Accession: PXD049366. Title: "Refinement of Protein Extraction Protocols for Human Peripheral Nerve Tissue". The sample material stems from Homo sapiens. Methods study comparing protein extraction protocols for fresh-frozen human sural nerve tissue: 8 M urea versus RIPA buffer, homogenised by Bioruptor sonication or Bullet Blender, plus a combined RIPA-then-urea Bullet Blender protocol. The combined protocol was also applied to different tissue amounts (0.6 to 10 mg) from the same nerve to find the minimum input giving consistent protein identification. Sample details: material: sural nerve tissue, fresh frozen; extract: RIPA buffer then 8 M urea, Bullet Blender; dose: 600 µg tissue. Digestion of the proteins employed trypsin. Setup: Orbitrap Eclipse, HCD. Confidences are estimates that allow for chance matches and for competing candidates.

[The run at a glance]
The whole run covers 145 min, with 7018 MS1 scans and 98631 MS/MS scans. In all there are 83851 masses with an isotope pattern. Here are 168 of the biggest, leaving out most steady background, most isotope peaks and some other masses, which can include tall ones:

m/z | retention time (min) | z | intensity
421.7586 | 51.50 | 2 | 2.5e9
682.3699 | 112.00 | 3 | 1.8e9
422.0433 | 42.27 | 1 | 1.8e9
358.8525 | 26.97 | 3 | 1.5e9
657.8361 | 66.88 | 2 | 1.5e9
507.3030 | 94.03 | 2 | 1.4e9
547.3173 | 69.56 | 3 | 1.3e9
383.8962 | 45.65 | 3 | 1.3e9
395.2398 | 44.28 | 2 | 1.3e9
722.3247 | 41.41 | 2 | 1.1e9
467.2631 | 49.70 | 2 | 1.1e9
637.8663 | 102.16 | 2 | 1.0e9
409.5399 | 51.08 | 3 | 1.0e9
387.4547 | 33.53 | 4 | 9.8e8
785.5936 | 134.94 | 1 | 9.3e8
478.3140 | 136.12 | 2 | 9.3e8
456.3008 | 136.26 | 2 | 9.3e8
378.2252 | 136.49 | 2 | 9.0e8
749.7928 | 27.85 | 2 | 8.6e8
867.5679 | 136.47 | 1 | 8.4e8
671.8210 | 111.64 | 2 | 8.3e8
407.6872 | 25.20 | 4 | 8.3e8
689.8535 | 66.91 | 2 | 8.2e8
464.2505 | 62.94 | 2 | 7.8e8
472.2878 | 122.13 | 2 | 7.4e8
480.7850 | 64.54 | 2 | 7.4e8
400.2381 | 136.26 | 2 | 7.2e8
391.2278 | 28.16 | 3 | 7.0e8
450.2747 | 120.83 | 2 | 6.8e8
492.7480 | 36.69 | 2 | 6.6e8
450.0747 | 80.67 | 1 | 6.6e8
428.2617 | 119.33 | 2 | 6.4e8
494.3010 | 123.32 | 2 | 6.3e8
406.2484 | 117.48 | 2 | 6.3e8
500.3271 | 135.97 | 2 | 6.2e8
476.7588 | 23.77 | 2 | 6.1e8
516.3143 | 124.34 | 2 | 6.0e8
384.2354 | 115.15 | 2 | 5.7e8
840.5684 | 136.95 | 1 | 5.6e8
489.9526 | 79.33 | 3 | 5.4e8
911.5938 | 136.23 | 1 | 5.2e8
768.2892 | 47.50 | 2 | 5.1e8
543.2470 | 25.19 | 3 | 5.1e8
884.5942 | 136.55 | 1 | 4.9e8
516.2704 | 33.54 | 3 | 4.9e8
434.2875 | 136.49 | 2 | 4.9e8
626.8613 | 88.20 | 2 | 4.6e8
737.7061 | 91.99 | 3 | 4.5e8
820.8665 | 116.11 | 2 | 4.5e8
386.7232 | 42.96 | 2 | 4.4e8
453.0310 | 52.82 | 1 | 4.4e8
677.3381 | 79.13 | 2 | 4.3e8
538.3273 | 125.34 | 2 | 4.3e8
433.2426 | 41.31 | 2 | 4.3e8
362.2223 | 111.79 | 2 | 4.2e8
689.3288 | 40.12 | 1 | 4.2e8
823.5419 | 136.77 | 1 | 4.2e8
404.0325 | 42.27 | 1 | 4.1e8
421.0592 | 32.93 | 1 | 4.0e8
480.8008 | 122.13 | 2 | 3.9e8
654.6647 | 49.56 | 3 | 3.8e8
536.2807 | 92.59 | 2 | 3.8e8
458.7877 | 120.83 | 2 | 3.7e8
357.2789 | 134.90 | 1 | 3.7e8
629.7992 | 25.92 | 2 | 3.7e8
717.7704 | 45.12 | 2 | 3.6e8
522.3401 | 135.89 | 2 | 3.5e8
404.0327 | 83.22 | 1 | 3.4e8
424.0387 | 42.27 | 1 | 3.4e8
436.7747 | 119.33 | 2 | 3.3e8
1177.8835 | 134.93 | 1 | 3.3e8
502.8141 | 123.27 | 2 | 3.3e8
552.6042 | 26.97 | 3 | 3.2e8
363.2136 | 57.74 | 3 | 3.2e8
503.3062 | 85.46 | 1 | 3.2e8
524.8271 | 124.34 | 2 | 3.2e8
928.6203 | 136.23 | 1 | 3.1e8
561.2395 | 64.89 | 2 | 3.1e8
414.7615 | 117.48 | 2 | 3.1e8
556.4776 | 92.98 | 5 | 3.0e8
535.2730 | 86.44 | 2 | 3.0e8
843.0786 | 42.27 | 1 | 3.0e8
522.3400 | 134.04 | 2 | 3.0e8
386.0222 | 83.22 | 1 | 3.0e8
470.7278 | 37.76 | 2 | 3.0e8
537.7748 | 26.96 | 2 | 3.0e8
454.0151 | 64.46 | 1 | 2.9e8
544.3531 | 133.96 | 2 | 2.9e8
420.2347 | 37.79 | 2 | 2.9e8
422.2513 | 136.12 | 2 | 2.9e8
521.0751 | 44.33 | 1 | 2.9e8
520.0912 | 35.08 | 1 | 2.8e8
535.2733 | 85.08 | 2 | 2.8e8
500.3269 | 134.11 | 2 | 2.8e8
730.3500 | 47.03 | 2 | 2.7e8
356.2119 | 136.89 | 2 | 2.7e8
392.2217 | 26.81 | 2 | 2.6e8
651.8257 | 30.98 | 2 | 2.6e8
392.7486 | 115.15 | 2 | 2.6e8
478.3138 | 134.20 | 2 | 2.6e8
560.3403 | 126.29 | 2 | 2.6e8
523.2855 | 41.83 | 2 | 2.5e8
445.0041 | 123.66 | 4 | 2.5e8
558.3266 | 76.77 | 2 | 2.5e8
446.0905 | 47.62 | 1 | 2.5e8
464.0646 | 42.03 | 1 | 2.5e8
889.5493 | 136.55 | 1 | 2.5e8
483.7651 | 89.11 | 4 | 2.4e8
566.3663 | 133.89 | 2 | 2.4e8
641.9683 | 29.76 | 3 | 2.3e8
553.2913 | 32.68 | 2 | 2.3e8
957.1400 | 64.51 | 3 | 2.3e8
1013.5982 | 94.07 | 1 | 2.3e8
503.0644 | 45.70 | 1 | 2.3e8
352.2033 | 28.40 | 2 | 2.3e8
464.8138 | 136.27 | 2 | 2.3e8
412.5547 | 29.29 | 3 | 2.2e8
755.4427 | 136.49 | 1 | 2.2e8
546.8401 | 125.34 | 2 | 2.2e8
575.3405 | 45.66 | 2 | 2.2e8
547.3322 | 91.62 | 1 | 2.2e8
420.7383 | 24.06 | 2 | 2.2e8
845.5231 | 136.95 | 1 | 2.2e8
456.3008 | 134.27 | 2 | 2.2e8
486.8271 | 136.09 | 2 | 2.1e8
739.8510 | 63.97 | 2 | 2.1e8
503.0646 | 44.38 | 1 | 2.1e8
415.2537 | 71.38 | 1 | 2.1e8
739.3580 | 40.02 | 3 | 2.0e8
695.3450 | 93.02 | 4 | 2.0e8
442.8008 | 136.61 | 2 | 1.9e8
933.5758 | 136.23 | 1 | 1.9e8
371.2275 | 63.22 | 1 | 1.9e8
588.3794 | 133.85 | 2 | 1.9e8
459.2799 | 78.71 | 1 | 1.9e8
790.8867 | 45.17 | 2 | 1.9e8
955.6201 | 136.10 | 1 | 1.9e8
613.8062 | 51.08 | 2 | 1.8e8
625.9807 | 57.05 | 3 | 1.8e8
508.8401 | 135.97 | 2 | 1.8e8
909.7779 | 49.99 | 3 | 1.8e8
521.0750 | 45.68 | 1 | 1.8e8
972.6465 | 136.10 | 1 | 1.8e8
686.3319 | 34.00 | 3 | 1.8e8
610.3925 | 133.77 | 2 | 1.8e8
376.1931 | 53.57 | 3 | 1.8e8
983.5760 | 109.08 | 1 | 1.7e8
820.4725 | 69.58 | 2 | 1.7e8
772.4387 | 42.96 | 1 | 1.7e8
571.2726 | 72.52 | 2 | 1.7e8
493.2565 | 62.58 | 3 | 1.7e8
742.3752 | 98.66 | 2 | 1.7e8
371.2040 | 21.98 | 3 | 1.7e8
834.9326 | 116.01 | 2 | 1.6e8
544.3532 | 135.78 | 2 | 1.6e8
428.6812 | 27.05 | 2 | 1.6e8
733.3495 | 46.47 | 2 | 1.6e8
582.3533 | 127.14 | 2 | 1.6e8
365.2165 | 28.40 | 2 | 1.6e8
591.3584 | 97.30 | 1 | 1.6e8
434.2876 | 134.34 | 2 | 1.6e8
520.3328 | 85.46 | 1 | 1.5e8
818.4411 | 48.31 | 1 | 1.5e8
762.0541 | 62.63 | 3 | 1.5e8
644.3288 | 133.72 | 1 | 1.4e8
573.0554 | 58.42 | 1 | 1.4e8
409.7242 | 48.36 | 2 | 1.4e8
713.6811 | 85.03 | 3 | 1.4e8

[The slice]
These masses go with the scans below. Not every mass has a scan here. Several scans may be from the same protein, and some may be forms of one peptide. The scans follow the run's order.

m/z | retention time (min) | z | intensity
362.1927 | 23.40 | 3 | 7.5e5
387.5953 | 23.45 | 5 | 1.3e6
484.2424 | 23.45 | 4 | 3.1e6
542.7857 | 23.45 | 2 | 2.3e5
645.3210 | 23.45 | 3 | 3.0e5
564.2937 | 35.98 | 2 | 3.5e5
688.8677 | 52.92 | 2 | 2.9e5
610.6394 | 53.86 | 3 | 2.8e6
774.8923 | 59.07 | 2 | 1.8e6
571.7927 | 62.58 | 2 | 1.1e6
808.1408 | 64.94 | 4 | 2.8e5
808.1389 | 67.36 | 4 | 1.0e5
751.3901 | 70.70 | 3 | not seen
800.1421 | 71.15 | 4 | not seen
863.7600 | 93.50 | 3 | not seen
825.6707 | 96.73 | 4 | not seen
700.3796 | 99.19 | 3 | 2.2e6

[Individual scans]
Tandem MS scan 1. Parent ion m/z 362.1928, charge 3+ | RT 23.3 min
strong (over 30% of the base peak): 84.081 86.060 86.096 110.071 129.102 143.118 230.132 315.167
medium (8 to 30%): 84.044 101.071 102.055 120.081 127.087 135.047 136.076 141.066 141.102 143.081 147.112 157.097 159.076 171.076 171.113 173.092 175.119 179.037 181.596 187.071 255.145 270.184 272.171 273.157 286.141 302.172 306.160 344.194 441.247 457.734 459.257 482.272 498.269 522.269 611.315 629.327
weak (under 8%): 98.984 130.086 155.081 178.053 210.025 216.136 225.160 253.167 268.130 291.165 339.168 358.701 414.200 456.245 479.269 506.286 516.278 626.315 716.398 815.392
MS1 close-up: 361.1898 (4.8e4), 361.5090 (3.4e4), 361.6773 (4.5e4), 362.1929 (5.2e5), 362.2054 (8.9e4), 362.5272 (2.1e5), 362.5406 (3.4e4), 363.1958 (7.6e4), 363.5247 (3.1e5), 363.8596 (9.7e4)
Identified fragments: 84.044 immonium E-H2O; 84.081 immonium K-NH3; 86.096 immonium L/I; 102.055 immonium E; 127.087 int GP-CO; 129.102 y1-H2O+; 130.086 y1-NH3+; 143.081 int P(ox)G-CO; 143.118 a2+; 147.112 y1+; 155.081 int GP; 157.097 int VG; 159.076 int GE-CO; 171.076 int P(ox)G; 171.113 b2+; 173.092 y4-NH3++; 187.071 int GE; 216.136 y2-H2O+; 230.132 y5++; 268.130 int P(ox)GP; 270.184 b3+; 273.157 y3-H2O+; 286.141 int VGE; 291.165 y3+; 306.160 y7-H2O++; 315.167 y7++; 339.168 int P(ox)GPA; 344.194 y4-H2O+; 441.247 y5-H2O+; 456.245 b5+; 457.734 y10++; 459.257 y5+; 498.269 y6-H2O+; 516.278 y6+; 611.315 y7-H2O+; 626.315 b7+; 629.327 y7+; 815.392 y9+
ID: GLVGEP(ox)GPAGSK (probable)
Protein: Collagen alpha-2(I) chain (COL1A2, P08123)

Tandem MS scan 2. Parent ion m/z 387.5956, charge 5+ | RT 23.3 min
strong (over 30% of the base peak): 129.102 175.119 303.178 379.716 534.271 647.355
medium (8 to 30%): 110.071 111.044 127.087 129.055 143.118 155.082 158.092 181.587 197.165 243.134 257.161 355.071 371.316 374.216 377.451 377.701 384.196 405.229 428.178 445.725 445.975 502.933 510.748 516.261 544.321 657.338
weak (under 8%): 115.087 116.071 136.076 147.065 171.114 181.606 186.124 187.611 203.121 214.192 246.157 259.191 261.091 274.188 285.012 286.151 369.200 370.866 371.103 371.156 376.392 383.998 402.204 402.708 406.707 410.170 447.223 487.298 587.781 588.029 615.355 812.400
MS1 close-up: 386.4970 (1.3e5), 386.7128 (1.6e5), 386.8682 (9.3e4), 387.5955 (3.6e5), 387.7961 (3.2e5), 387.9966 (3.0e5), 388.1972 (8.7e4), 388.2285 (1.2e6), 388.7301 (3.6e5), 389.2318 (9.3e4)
Identified fragments: 110.071 immonium H; 127.087 a2+; 155.082 b2+; 158.092 y1-NH3+; 175.119 y1+; 187.611 y4++; 246.157 y2+; 286.151 y3-NH3+; 303.178 y3+; 371.156 int PTGD; 374.216 y4+; 383.998 precursor-H2O^5; 384.196 precursor-NH3^5; 405.229 y9++; 410.170 b5-H2O+; 428.178 b5+; 487.298 y5+; 502.933 y16+++; 544.321 y6+; 615.355 y7+
ID: GPTGDPGKN(deam)GDKGHAGLAGAR (probable)
Protein: Collagen alpha-2(I) chain (COL1A2, P08123)

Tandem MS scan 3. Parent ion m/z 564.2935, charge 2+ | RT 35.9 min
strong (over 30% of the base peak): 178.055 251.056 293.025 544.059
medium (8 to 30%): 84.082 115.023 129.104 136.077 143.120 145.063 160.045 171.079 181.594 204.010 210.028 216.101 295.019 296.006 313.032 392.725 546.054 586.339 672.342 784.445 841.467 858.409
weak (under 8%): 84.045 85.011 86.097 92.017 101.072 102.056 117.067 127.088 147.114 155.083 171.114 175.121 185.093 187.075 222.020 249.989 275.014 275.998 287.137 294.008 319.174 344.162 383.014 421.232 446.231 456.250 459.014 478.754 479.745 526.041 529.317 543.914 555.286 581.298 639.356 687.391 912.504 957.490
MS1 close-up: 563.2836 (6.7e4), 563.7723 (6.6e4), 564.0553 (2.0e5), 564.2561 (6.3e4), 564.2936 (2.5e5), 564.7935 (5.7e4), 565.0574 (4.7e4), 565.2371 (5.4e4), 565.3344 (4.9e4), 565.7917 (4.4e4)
Identified fragments: 86.097 immonium L/I; 117.067 a2+; 145.063 b2+; 175.121 y1+; 216.101 b3+; 287.137 b4+; 319.174 y3+; 344.162 b5+; 392.725 y8++; 421.232 y9++; 529.317 y5+; 586.339 y6+; 687.391 y7+; 784.445 y8+; 841.467 y9+; 912.504 y10+
ID: SGAAGPTGPIGSR (confident)
Protein: Collagen alpha-2(I) chain (COL1A2, P08123)

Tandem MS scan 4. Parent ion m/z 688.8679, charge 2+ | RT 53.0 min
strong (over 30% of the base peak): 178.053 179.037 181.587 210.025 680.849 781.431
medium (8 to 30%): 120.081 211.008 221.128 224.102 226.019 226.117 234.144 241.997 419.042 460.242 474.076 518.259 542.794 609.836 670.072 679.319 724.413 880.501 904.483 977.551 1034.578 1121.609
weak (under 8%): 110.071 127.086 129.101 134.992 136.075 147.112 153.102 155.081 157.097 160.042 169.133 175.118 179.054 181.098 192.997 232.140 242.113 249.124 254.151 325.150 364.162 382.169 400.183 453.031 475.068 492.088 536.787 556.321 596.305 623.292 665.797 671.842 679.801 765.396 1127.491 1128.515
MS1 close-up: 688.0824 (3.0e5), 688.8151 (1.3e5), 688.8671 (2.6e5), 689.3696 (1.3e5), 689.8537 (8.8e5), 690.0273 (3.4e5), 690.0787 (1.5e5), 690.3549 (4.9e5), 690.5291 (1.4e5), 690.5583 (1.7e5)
Identified fragments: 175.118 y1+; 224.102 int GPS-H2O; 226.117 int GPA; 242.113 int GPS; 254.151 int GPV; 325.150 b4-H2O+; 382.169 b5-H2O+; 400.183 b5+; 556.321 y6+; 596.305 b7+; 609.836 y14++; 724.413 y8+; 781.431 y9+; 880.501 y10+; 977.551 y11+; 1034.578 y12+; 1121.609 y13+
ID: TGPSGPVGPAGAVGPR (confident)
Protein: Collagen alpha-2(I) chain (COL1A2, P08123)

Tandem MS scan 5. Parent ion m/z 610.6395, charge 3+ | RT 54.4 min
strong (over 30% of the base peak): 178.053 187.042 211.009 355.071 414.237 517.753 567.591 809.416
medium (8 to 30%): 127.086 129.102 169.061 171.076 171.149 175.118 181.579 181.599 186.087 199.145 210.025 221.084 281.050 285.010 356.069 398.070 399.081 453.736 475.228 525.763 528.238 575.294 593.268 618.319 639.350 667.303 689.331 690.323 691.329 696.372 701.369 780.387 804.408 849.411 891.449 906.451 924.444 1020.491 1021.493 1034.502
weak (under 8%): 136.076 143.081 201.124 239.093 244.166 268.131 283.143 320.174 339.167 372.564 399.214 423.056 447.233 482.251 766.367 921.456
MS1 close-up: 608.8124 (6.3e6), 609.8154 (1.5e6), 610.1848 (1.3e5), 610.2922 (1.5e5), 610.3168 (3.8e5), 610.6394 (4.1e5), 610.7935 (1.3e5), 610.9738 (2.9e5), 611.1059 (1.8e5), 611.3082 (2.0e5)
Identified fragments: 129.102 y1-H2O+; 320.174 y7++; 453.736 y10++; 482.251 y11++; 525.763 y12++; 639.350 y7+; 667.303 b8+; 696.372 y8+; 780.387 b9+; 809.416 y9+; 849.411 b10-H2O+; 906.451 y10+; 924.444 b11+; 1021.493 b12+
ID: TGPP(ox)GPSGISGPP(ox)GPP(ox)GPAGK (unlikely)
Protein: Collagen alpha-2(I) chain (COL1A2, P08123), if the peptide is right

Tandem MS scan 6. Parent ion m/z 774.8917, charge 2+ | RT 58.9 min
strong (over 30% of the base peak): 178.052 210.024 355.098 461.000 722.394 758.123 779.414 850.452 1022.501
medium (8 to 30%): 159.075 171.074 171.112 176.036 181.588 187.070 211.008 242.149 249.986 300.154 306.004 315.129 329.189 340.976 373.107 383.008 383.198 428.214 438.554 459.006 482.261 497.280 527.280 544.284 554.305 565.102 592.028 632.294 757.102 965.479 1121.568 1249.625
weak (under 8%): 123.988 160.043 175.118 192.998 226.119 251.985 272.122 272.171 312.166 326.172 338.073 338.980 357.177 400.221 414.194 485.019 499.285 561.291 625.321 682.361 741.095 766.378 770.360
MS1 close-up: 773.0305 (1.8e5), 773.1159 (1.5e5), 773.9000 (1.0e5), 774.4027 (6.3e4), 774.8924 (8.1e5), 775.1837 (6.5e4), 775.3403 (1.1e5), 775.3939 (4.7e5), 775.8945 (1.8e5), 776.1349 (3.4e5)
Identified fragments: 159.075 a2+; 171.112 int IG; 175.118 y1+; 187.070 b2+; 226.119 int AGP; 242.149 int IGA; 272.122 int VGN(deam); 272.171 y2+; 300.154 b3+; 312.166 y3-NH3+; 329.189 y3+; 357.177 b4+; 383.198 y4-NH3+; 400.221 a5+; 428.214 b5+; 497.280 y5+; 499.285 a6+; 527.280 b6+; 554.305 y6+; 561.291 y13++; 625.321 y15++; 722.394 y8+; 766.378 precursor-NH3++; 770.360 b9+; 779.414 y9+; 850.452 y10+; 965.479 y11+; 1022.501 y12+; 1121.568 y13+; 1249.625 y15+
ID: GEIGAVGN(deam)AGPAGPAGPR (confident)
Protein: Collagen alpha-2(I) chain (COL1A2, P08123)

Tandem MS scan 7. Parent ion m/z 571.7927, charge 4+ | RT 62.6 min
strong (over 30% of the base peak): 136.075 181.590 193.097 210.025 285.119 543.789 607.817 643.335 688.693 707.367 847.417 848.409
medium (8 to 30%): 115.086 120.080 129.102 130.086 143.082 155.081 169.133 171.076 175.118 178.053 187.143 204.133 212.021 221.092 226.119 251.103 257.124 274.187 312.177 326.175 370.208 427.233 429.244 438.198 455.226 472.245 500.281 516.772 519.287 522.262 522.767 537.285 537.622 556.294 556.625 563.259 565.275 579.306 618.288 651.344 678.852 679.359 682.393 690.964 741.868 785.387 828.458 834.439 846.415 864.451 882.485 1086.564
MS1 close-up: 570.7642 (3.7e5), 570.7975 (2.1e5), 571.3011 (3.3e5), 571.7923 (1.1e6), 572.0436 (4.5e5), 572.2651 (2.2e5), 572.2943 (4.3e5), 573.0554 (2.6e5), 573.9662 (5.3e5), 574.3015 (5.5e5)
Identified fragments: 115.086 int AA-CO; 129.102 y1-H2O+; 130.086 y1-NH3+; 136.075 immonium Y; 143.082 int AA; 155.081 int GP; 171.076 int P(ox)G; 193.097 a2+; 204.133 y2+; 221.092 b2+; 226.119 int GPA; 257.124 int GAAG; 285.119 int P(ox)GN; 429.244 y5+; 455.226 int P(ox)GNIG; 516.772 y24++++; 537.285 y19+++; 537.622 y19+++ M+1; 543.789 y12++; 556.294 y20+++; 556.625 y20+++ M+1; 579.306 y13++; 607.817 y14++; 618.288 b6+; 643.335 y15++; 678.852 y16++; 679.359 y16++ M+1; 682.393 y8+; 688.693 y24+++; 707.367 y17++; 1086.564 y12+
ID: GYP(ox)GNIGPVGAAGAP(ox)GPHGPVGPAGK (unlikely)
Protein: Collagen alpha-2(I) chain (COL1A2, P08123), if the peptide is right

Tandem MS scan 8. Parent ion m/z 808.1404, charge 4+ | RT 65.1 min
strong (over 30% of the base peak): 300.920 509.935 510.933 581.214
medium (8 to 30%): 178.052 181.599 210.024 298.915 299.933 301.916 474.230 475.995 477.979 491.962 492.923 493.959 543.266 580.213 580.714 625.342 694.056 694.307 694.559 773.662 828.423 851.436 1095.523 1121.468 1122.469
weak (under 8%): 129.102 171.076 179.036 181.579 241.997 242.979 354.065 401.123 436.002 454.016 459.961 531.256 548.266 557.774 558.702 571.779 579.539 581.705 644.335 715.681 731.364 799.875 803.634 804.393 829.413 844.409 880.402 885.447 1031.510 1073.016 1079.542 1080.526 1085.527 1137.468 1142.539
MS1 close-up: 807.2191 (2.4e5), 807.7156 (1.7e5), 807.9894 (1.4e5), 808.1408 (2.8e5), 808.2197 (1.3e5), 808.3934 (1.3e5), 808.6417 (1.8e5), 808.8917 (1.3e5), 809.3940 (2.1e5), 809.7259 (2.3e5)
Identified fragments: 474.230 y4+; 543.266 y11++; 571.779 y12++; 644.335 y6+; 731.364 y7+; 803.634 precursor-H2O++++; 828.423 y8+; 880.402 b20++; 885.447 y9+; 1073.016 b25++; 1085.527 y11+; 1142.539 y12+
ID: GPSGPP(ox)GPDGNKGEP(ox)GVVGAVGTAGP(ox)SGPSGLP(ox)GER (unlikely); else GP(ox)SGPPGPDGNKGEP(ox)GVVGAVGTAGP(ox)SGPSGLP(ox)GER (unlikely); else GP(ox)SGPP(ox)GPDGNKGEPGVVGAVGTAGP(ox)SGPSGLP(ox)GER (unlikely)
Too few site-determining ions to place the modification firmly.
Protein: Collagen alpha-2(I) chain (COL1A2, P08123), if the peptide is right

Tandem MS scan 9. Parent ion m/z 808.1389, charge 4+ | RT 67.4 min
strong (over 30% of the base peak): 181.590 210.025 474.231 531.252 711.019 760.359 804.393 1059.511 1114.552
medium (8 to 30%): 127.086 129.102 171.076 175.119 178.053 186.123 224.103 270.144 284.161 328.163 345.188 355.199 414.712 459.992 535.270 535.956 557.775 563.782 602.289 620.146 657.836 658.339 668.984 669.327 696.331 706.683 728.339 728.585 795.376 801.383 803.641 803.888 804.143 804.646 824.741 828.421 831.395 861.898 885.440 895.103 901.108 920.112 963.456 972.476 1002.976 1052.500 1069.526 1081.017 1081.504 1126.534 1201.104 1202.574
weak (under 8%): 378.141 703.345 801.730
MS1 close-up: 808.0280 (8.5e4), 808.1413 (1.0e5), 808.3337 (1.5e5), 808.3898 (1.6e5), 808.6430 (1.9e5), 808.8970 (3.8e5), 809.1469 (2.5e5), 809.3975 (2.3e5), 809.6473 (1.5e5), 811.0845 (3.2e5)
Identified fragments: 171.076 b2+; 175.119 y1+; 414.712 y8++; 474.231 y4+; 535.270 y11++; 563.782 y12++; 669.327 y15-H2O++; 803.641 precursor-H2O++++; 803.888 precursor-NH3++++; 804.143 precursor-NH3++++ M+1; 804.393 precursor-NH3++++ M+2; 804.646 precursor-NH3++++ M+3; 828.421 y8+; 885.440 y9+; 972.476 y10+; 1052.500 b24++; 1069.526 y11+; 1081.017 b25++; 1126.534 y12+
ID: GP(ox)SGPP(ox)GPDGNKGEP(ox)GVVGAVGTAGPSGPSGLP(ox)GER (unlikely); else GPSGPP(ox)GP(ox)DGNKGEP(ox)GVVGAVGTAGPSGPSGLP(ox)GER (unlikely); else GPSGP(ox)P(ox)GPDGNKGEP(ox)GVVGAVGTAGPSGPSGLP(ox)GER (unlikely)
Too few site-determining ions to place the modification firmly.
Protein: Collagen alpha-2(I) chain (COL1A2, P08123), if the peptide is right

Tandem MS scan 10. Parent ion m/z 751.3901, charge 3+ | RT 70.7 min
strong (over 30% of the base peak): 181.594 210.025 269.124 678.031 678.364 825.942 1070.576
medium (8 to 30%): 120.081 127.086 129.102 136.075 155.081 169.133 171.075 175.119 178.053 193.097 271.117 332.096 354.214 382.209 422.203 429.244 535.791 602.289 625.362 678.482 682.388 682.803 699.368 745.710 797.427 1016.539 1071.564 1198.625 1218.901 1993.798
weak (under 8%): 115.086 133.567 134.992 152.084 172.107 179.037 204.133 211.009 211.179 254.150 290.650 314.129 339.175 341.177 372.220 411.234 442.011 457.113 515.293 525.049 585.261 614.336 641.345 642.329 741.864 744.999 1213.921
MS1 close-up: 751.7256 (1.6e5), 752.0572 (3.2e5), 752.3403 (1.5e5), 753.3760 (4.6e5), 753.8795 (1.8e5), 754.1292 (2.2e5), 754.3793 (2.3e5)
Identified fragments: 129.102 y1-H2O+; 136.075 immonium Y; 193.097 a2+; 204.133 y2+; 254.150 int GPV; 269.124 int PGN; 354.214 y4-H2O+; 372.220 y4+; 382.209 int PGNI; 429.244 y5+; 535.791 y12++; 585.261 b6-NH3+; 602.289 b6+; 625.362 y7+; 678.031 y24+++; 678.364 y24+++ M+1; 682.388 y8+; 699.368 y17++; 745.710 precursor-NH3+++; 797.427 y19++; 825.942 y20++; 1016.539 y24++; 1070.576 y12+; 1198.625 y14+
ID: GYPGNIGPVGAAGAPGPHGPVGPAGK (probable)
Protein: Collagen alpha-2(I) chain (COL1A2, P08123)

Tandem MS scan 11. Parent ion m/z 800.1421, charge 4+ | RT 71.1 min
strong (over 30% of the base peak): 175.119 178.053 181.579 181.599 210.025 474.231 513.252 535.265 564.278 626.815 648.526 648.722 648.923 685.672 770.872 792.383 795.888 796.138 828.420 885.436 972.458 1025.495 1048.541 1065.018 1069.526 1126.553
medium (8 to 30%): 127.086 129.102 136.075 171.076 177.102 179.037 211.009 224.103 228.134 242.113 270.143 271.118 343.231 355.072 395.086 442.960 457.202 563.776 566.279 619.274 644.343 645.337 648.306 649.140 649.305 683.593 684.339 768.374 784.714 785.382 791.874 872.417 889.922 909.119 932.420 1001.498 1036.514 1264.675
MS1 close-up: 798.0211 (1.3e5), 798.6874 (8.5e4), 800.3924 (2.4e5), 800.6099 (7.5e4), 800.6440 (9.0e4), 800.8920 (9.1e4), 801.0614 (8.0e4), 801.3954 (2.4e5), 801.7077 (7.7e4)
Identified fragments: 127.086 a2+; 175.119 y1+; 224.103 b3-H2O+; 228.134 int VGA; 242.113 b3+; 457.202 y4-NH3+; 474.231 y4+; 535.265 y11++; 563.776 y12++; 564.278 y12++ M+1; 644.343 y6+; 795.888 precursor-NH3++++; 796.138 precursor-NH3++++ M+1; 828.420 y8+; 872.417 b20++; 885.436 y9+; 1036.514 b24++; 1065.018 b25++; 1069.526 y11+; 1126.553 y12+
ID: GPSGPP(ox)GPDGNKGEPGVVGAVGTAGPSGPSGLP(ox)GER (unlikely); else GPSGPPGPDGNKGEP(ox)GVVGAVGTAGPSGPSGLP(ox)GER (unlikely)
Too few site-determining ions to place the modification firmly.
Protein: Collagen alpha-2(I) chain (COL1A2, P08123), if the peptide is right

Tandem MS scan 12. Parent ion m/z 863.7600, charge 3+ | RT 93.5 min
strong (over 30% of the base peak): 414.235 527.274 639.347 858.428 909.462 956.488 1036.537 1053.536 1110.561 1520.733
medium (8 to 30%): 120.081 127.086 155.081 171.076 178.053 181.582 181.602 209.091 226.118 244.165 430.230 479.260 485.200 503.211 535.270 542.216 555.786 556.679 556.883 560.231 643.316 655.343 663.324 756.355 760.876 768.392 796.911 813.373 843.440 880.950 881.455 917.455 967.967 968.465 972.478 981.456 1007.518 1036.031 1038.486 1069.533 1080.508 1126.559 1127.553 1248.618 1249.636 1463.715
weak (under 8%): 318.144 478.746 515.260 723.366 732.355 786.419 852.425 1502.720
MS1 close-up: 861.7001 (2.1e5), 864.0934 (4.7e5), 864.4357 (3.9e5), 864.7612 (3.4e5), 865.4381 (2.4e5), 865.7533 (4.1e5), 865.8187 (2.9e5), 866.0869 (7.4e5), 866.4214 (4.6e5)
Identified fragments: 120.081 immonium F; 226.118 int GPA; 244.165 y2+; 318.144 int P(ox)GF; 414.235 y4+; 478.746 y10++; 479.260 int PVGPAG; 485.200 b6-H2O+; 503.211 b6+; 535.270 y11++; 542.216 b7-H2O+; 560.231 b7+; 639.347 y7+; 756.355 b9+; 786.419 y8+; 813.373 b10+; 843.440 y9+; 917.455 y21++; 956.488 y10+; 981.456 b12+; 1038.486 b13+; 1069.533 y11+; 1126.559 y12+; 1127.553 y12+ M+1; 1248.618 b15+; 1463.715 b18+; 1502.720 b19-H2O+; 1520.733 b19+
ID: GSDGSVGPVGPAGPIGSAGP(ox)P(ox)GFPGAP(ox)GPK (possible); else GSDGSVGPVGPAGP(ox)IGSAGPP(ox)GFPGAP(ox)GPK (unlikely)
Too few site-determining ions to place the modification firmly.
Protein: Collagen alpha-2(I) chain (COL1A2, P08123), if the peptide is right

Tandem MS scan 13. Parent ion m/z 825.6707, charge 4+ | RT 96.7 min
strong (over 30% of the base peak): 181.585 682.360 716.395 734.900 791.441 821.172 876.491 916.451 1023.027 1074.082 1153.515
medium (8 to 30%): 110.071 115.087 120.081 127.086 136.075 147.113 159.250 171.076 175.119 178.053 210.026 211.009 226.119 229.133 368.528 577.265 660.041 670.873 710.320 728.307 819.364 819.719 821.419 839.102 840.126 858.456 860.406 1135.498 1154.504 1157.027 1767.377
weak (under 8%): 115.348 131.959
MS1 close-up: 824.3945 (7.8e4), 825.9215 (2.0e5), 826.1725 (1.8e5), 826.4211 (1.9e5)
Identified fragments: 127.086 a2+; 171.076 int P(ox)G; 175.119 y1+; 226.119 int PQ; 670.873 y13++; 710.320 b9-H2O+; 716.395 y22+++; 734.900 y15++; 791.441 y16++; 821.172 precursor-H2O++++; 821.419 precursor-NH3++++; 876.491 y18++; 1074.082 y22++; 1135.498 b14-H2O+; 1153.515 b14+
ID: GPSGEAGTAGPP(ox)GTP(ox)GPQGLLGAP(ox)GILGLP(ox)GSRGER (unlikely)
Protein: Collagen alpha-2(I) chain (COL1A2, P08123), if the peptide is right

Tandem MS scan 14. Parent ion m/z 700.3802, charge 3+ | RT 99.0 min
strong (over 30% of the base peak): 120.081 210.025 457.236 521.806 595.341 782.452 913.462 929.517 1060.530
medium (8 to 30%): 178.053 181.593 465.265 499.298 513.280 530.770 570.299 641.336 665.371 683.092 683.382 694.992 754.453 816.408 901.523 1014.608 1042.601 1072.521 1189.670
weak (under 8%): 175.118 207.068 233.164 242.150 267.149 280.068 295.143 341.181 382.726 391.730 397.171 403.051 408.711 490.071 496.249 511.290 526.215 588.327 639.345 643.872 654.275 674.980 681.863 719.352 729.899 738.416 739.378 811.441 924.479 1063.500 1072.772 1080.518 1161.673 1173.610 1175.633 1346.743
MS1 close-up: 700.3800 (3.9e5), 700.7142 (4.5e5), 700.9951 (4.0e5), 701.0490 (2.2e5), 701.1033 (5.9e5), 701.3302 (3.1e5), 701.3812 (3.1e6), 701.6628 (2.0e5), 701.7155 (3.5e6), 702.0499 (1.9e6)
Identified fragments: 175.118 y1+; 341.181 b4+; 496.249 y5-NH3+; 511.290 b6+; 513.280 y5+; 570.299 y6+; 588.327 y13++; 639.345 b8+; 641.336 y7+; 738.416 b9+; 811.441 y9+; 924.479 b11+; 1060.530 b13-H2O+; 1175.633 y13+
ID: GLP(ox)GVAGAVGEPGPLGIAGPP(ox)GAR (unlikely)
Protein: Collagen alpha-2(I) chain (COL1A2, P08123), if the peptide is right

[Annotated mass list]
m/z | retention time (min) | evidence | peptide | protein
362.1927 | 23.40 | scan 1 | GLVGEP(ox)GPAGSK | COL1A2
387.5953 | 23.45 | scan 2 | GPTGDPGKN(deam)GDKGHAGLAGAR | COL1A2
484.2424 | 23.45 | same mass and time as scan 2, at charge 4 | GPTGDPGKN(deam)GDKGHAGLAGAR | COL1A2
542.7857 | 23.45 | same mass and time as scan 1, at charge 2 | GLVGEP(ox)GPAGSK | COL1A2
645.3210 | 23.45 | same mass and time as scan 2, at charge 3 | GPTGDPGKN(deam)GDKGHAGLAGAR | COL1A2
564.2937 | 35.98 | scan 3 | SGAAGPTGPIGSR | COL1A2
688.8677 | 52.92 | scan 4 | TGPSGPVGPAGAVGPR | COL1A2
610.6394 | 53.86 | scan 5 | TGPP(ox)GPSGISGPP(ox)GPP(ox)GPAGK (only a guess) | COL1A2, if the peptide is right
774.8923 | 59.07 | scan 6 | GEIGAVGN(deam)AGPAGPAGPR | COL1A2
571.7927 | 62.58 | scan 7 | GYP(ox)GNIGPVGAAGAP(ox)GPHGPVGPAGK (only a guess) | COL1A2, if the peptide is right
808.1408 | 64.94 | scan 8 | GPSGPP(ox)GPDGNKGEP(ox)GVVGAVGTAGP(ox)SGPSGLP(ox)GER (only a guess) | COL1A2, if the peptide is right
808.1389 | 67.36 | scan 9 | GP(ox)SGPP(ox)GPDGNKGEP(ox)GVVGAVGTAGPSGPSGLP(ox)GER (only a guess) | COL1A2, if the peptide is right
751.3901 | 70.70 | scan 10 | GYPGNIGPVGAAGAPGPHGPVGPAGK | COL1A2
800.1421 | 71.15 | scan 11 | GPSGPP(ox)GPDGNKGEPGVVGAVGTAGPSGPSGLP(ox)GER (only a guess) | COL1A2, if the peptide is right
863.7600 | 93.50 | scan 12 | GSDGSVGPVGPAGPIGSAGP(ox)P(ox)GFPGAP(ox)GPK (uncertain) | COL1A2, if the peptide is right
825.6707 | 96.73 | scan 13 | GPSGEAGTAGPP(ox)GTP(ox)GPQGLLGAP(ox)GILGLP(ox)GSRGER (only a guess) | COL1A2, if the peptide is right
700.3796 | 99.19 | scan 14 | GLP(ox)GVAGAVGEPGPLGIAGPP(ox)GAR (only a guess) | COL1A2, if the peptide is right

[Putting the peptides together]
- Scans 1, 2, 3, 4, 6 and 10: 6 peptides of Collagen alpha-2(I) chain (COL1A2, P08123). These scans cover residues 265-282, 343-354, 499-519, 597-609, 949-974 and 981-996 of its 1366 residues. Scans 5, 7, 8, 9, 11, 12, 13 and 14 may belong here too.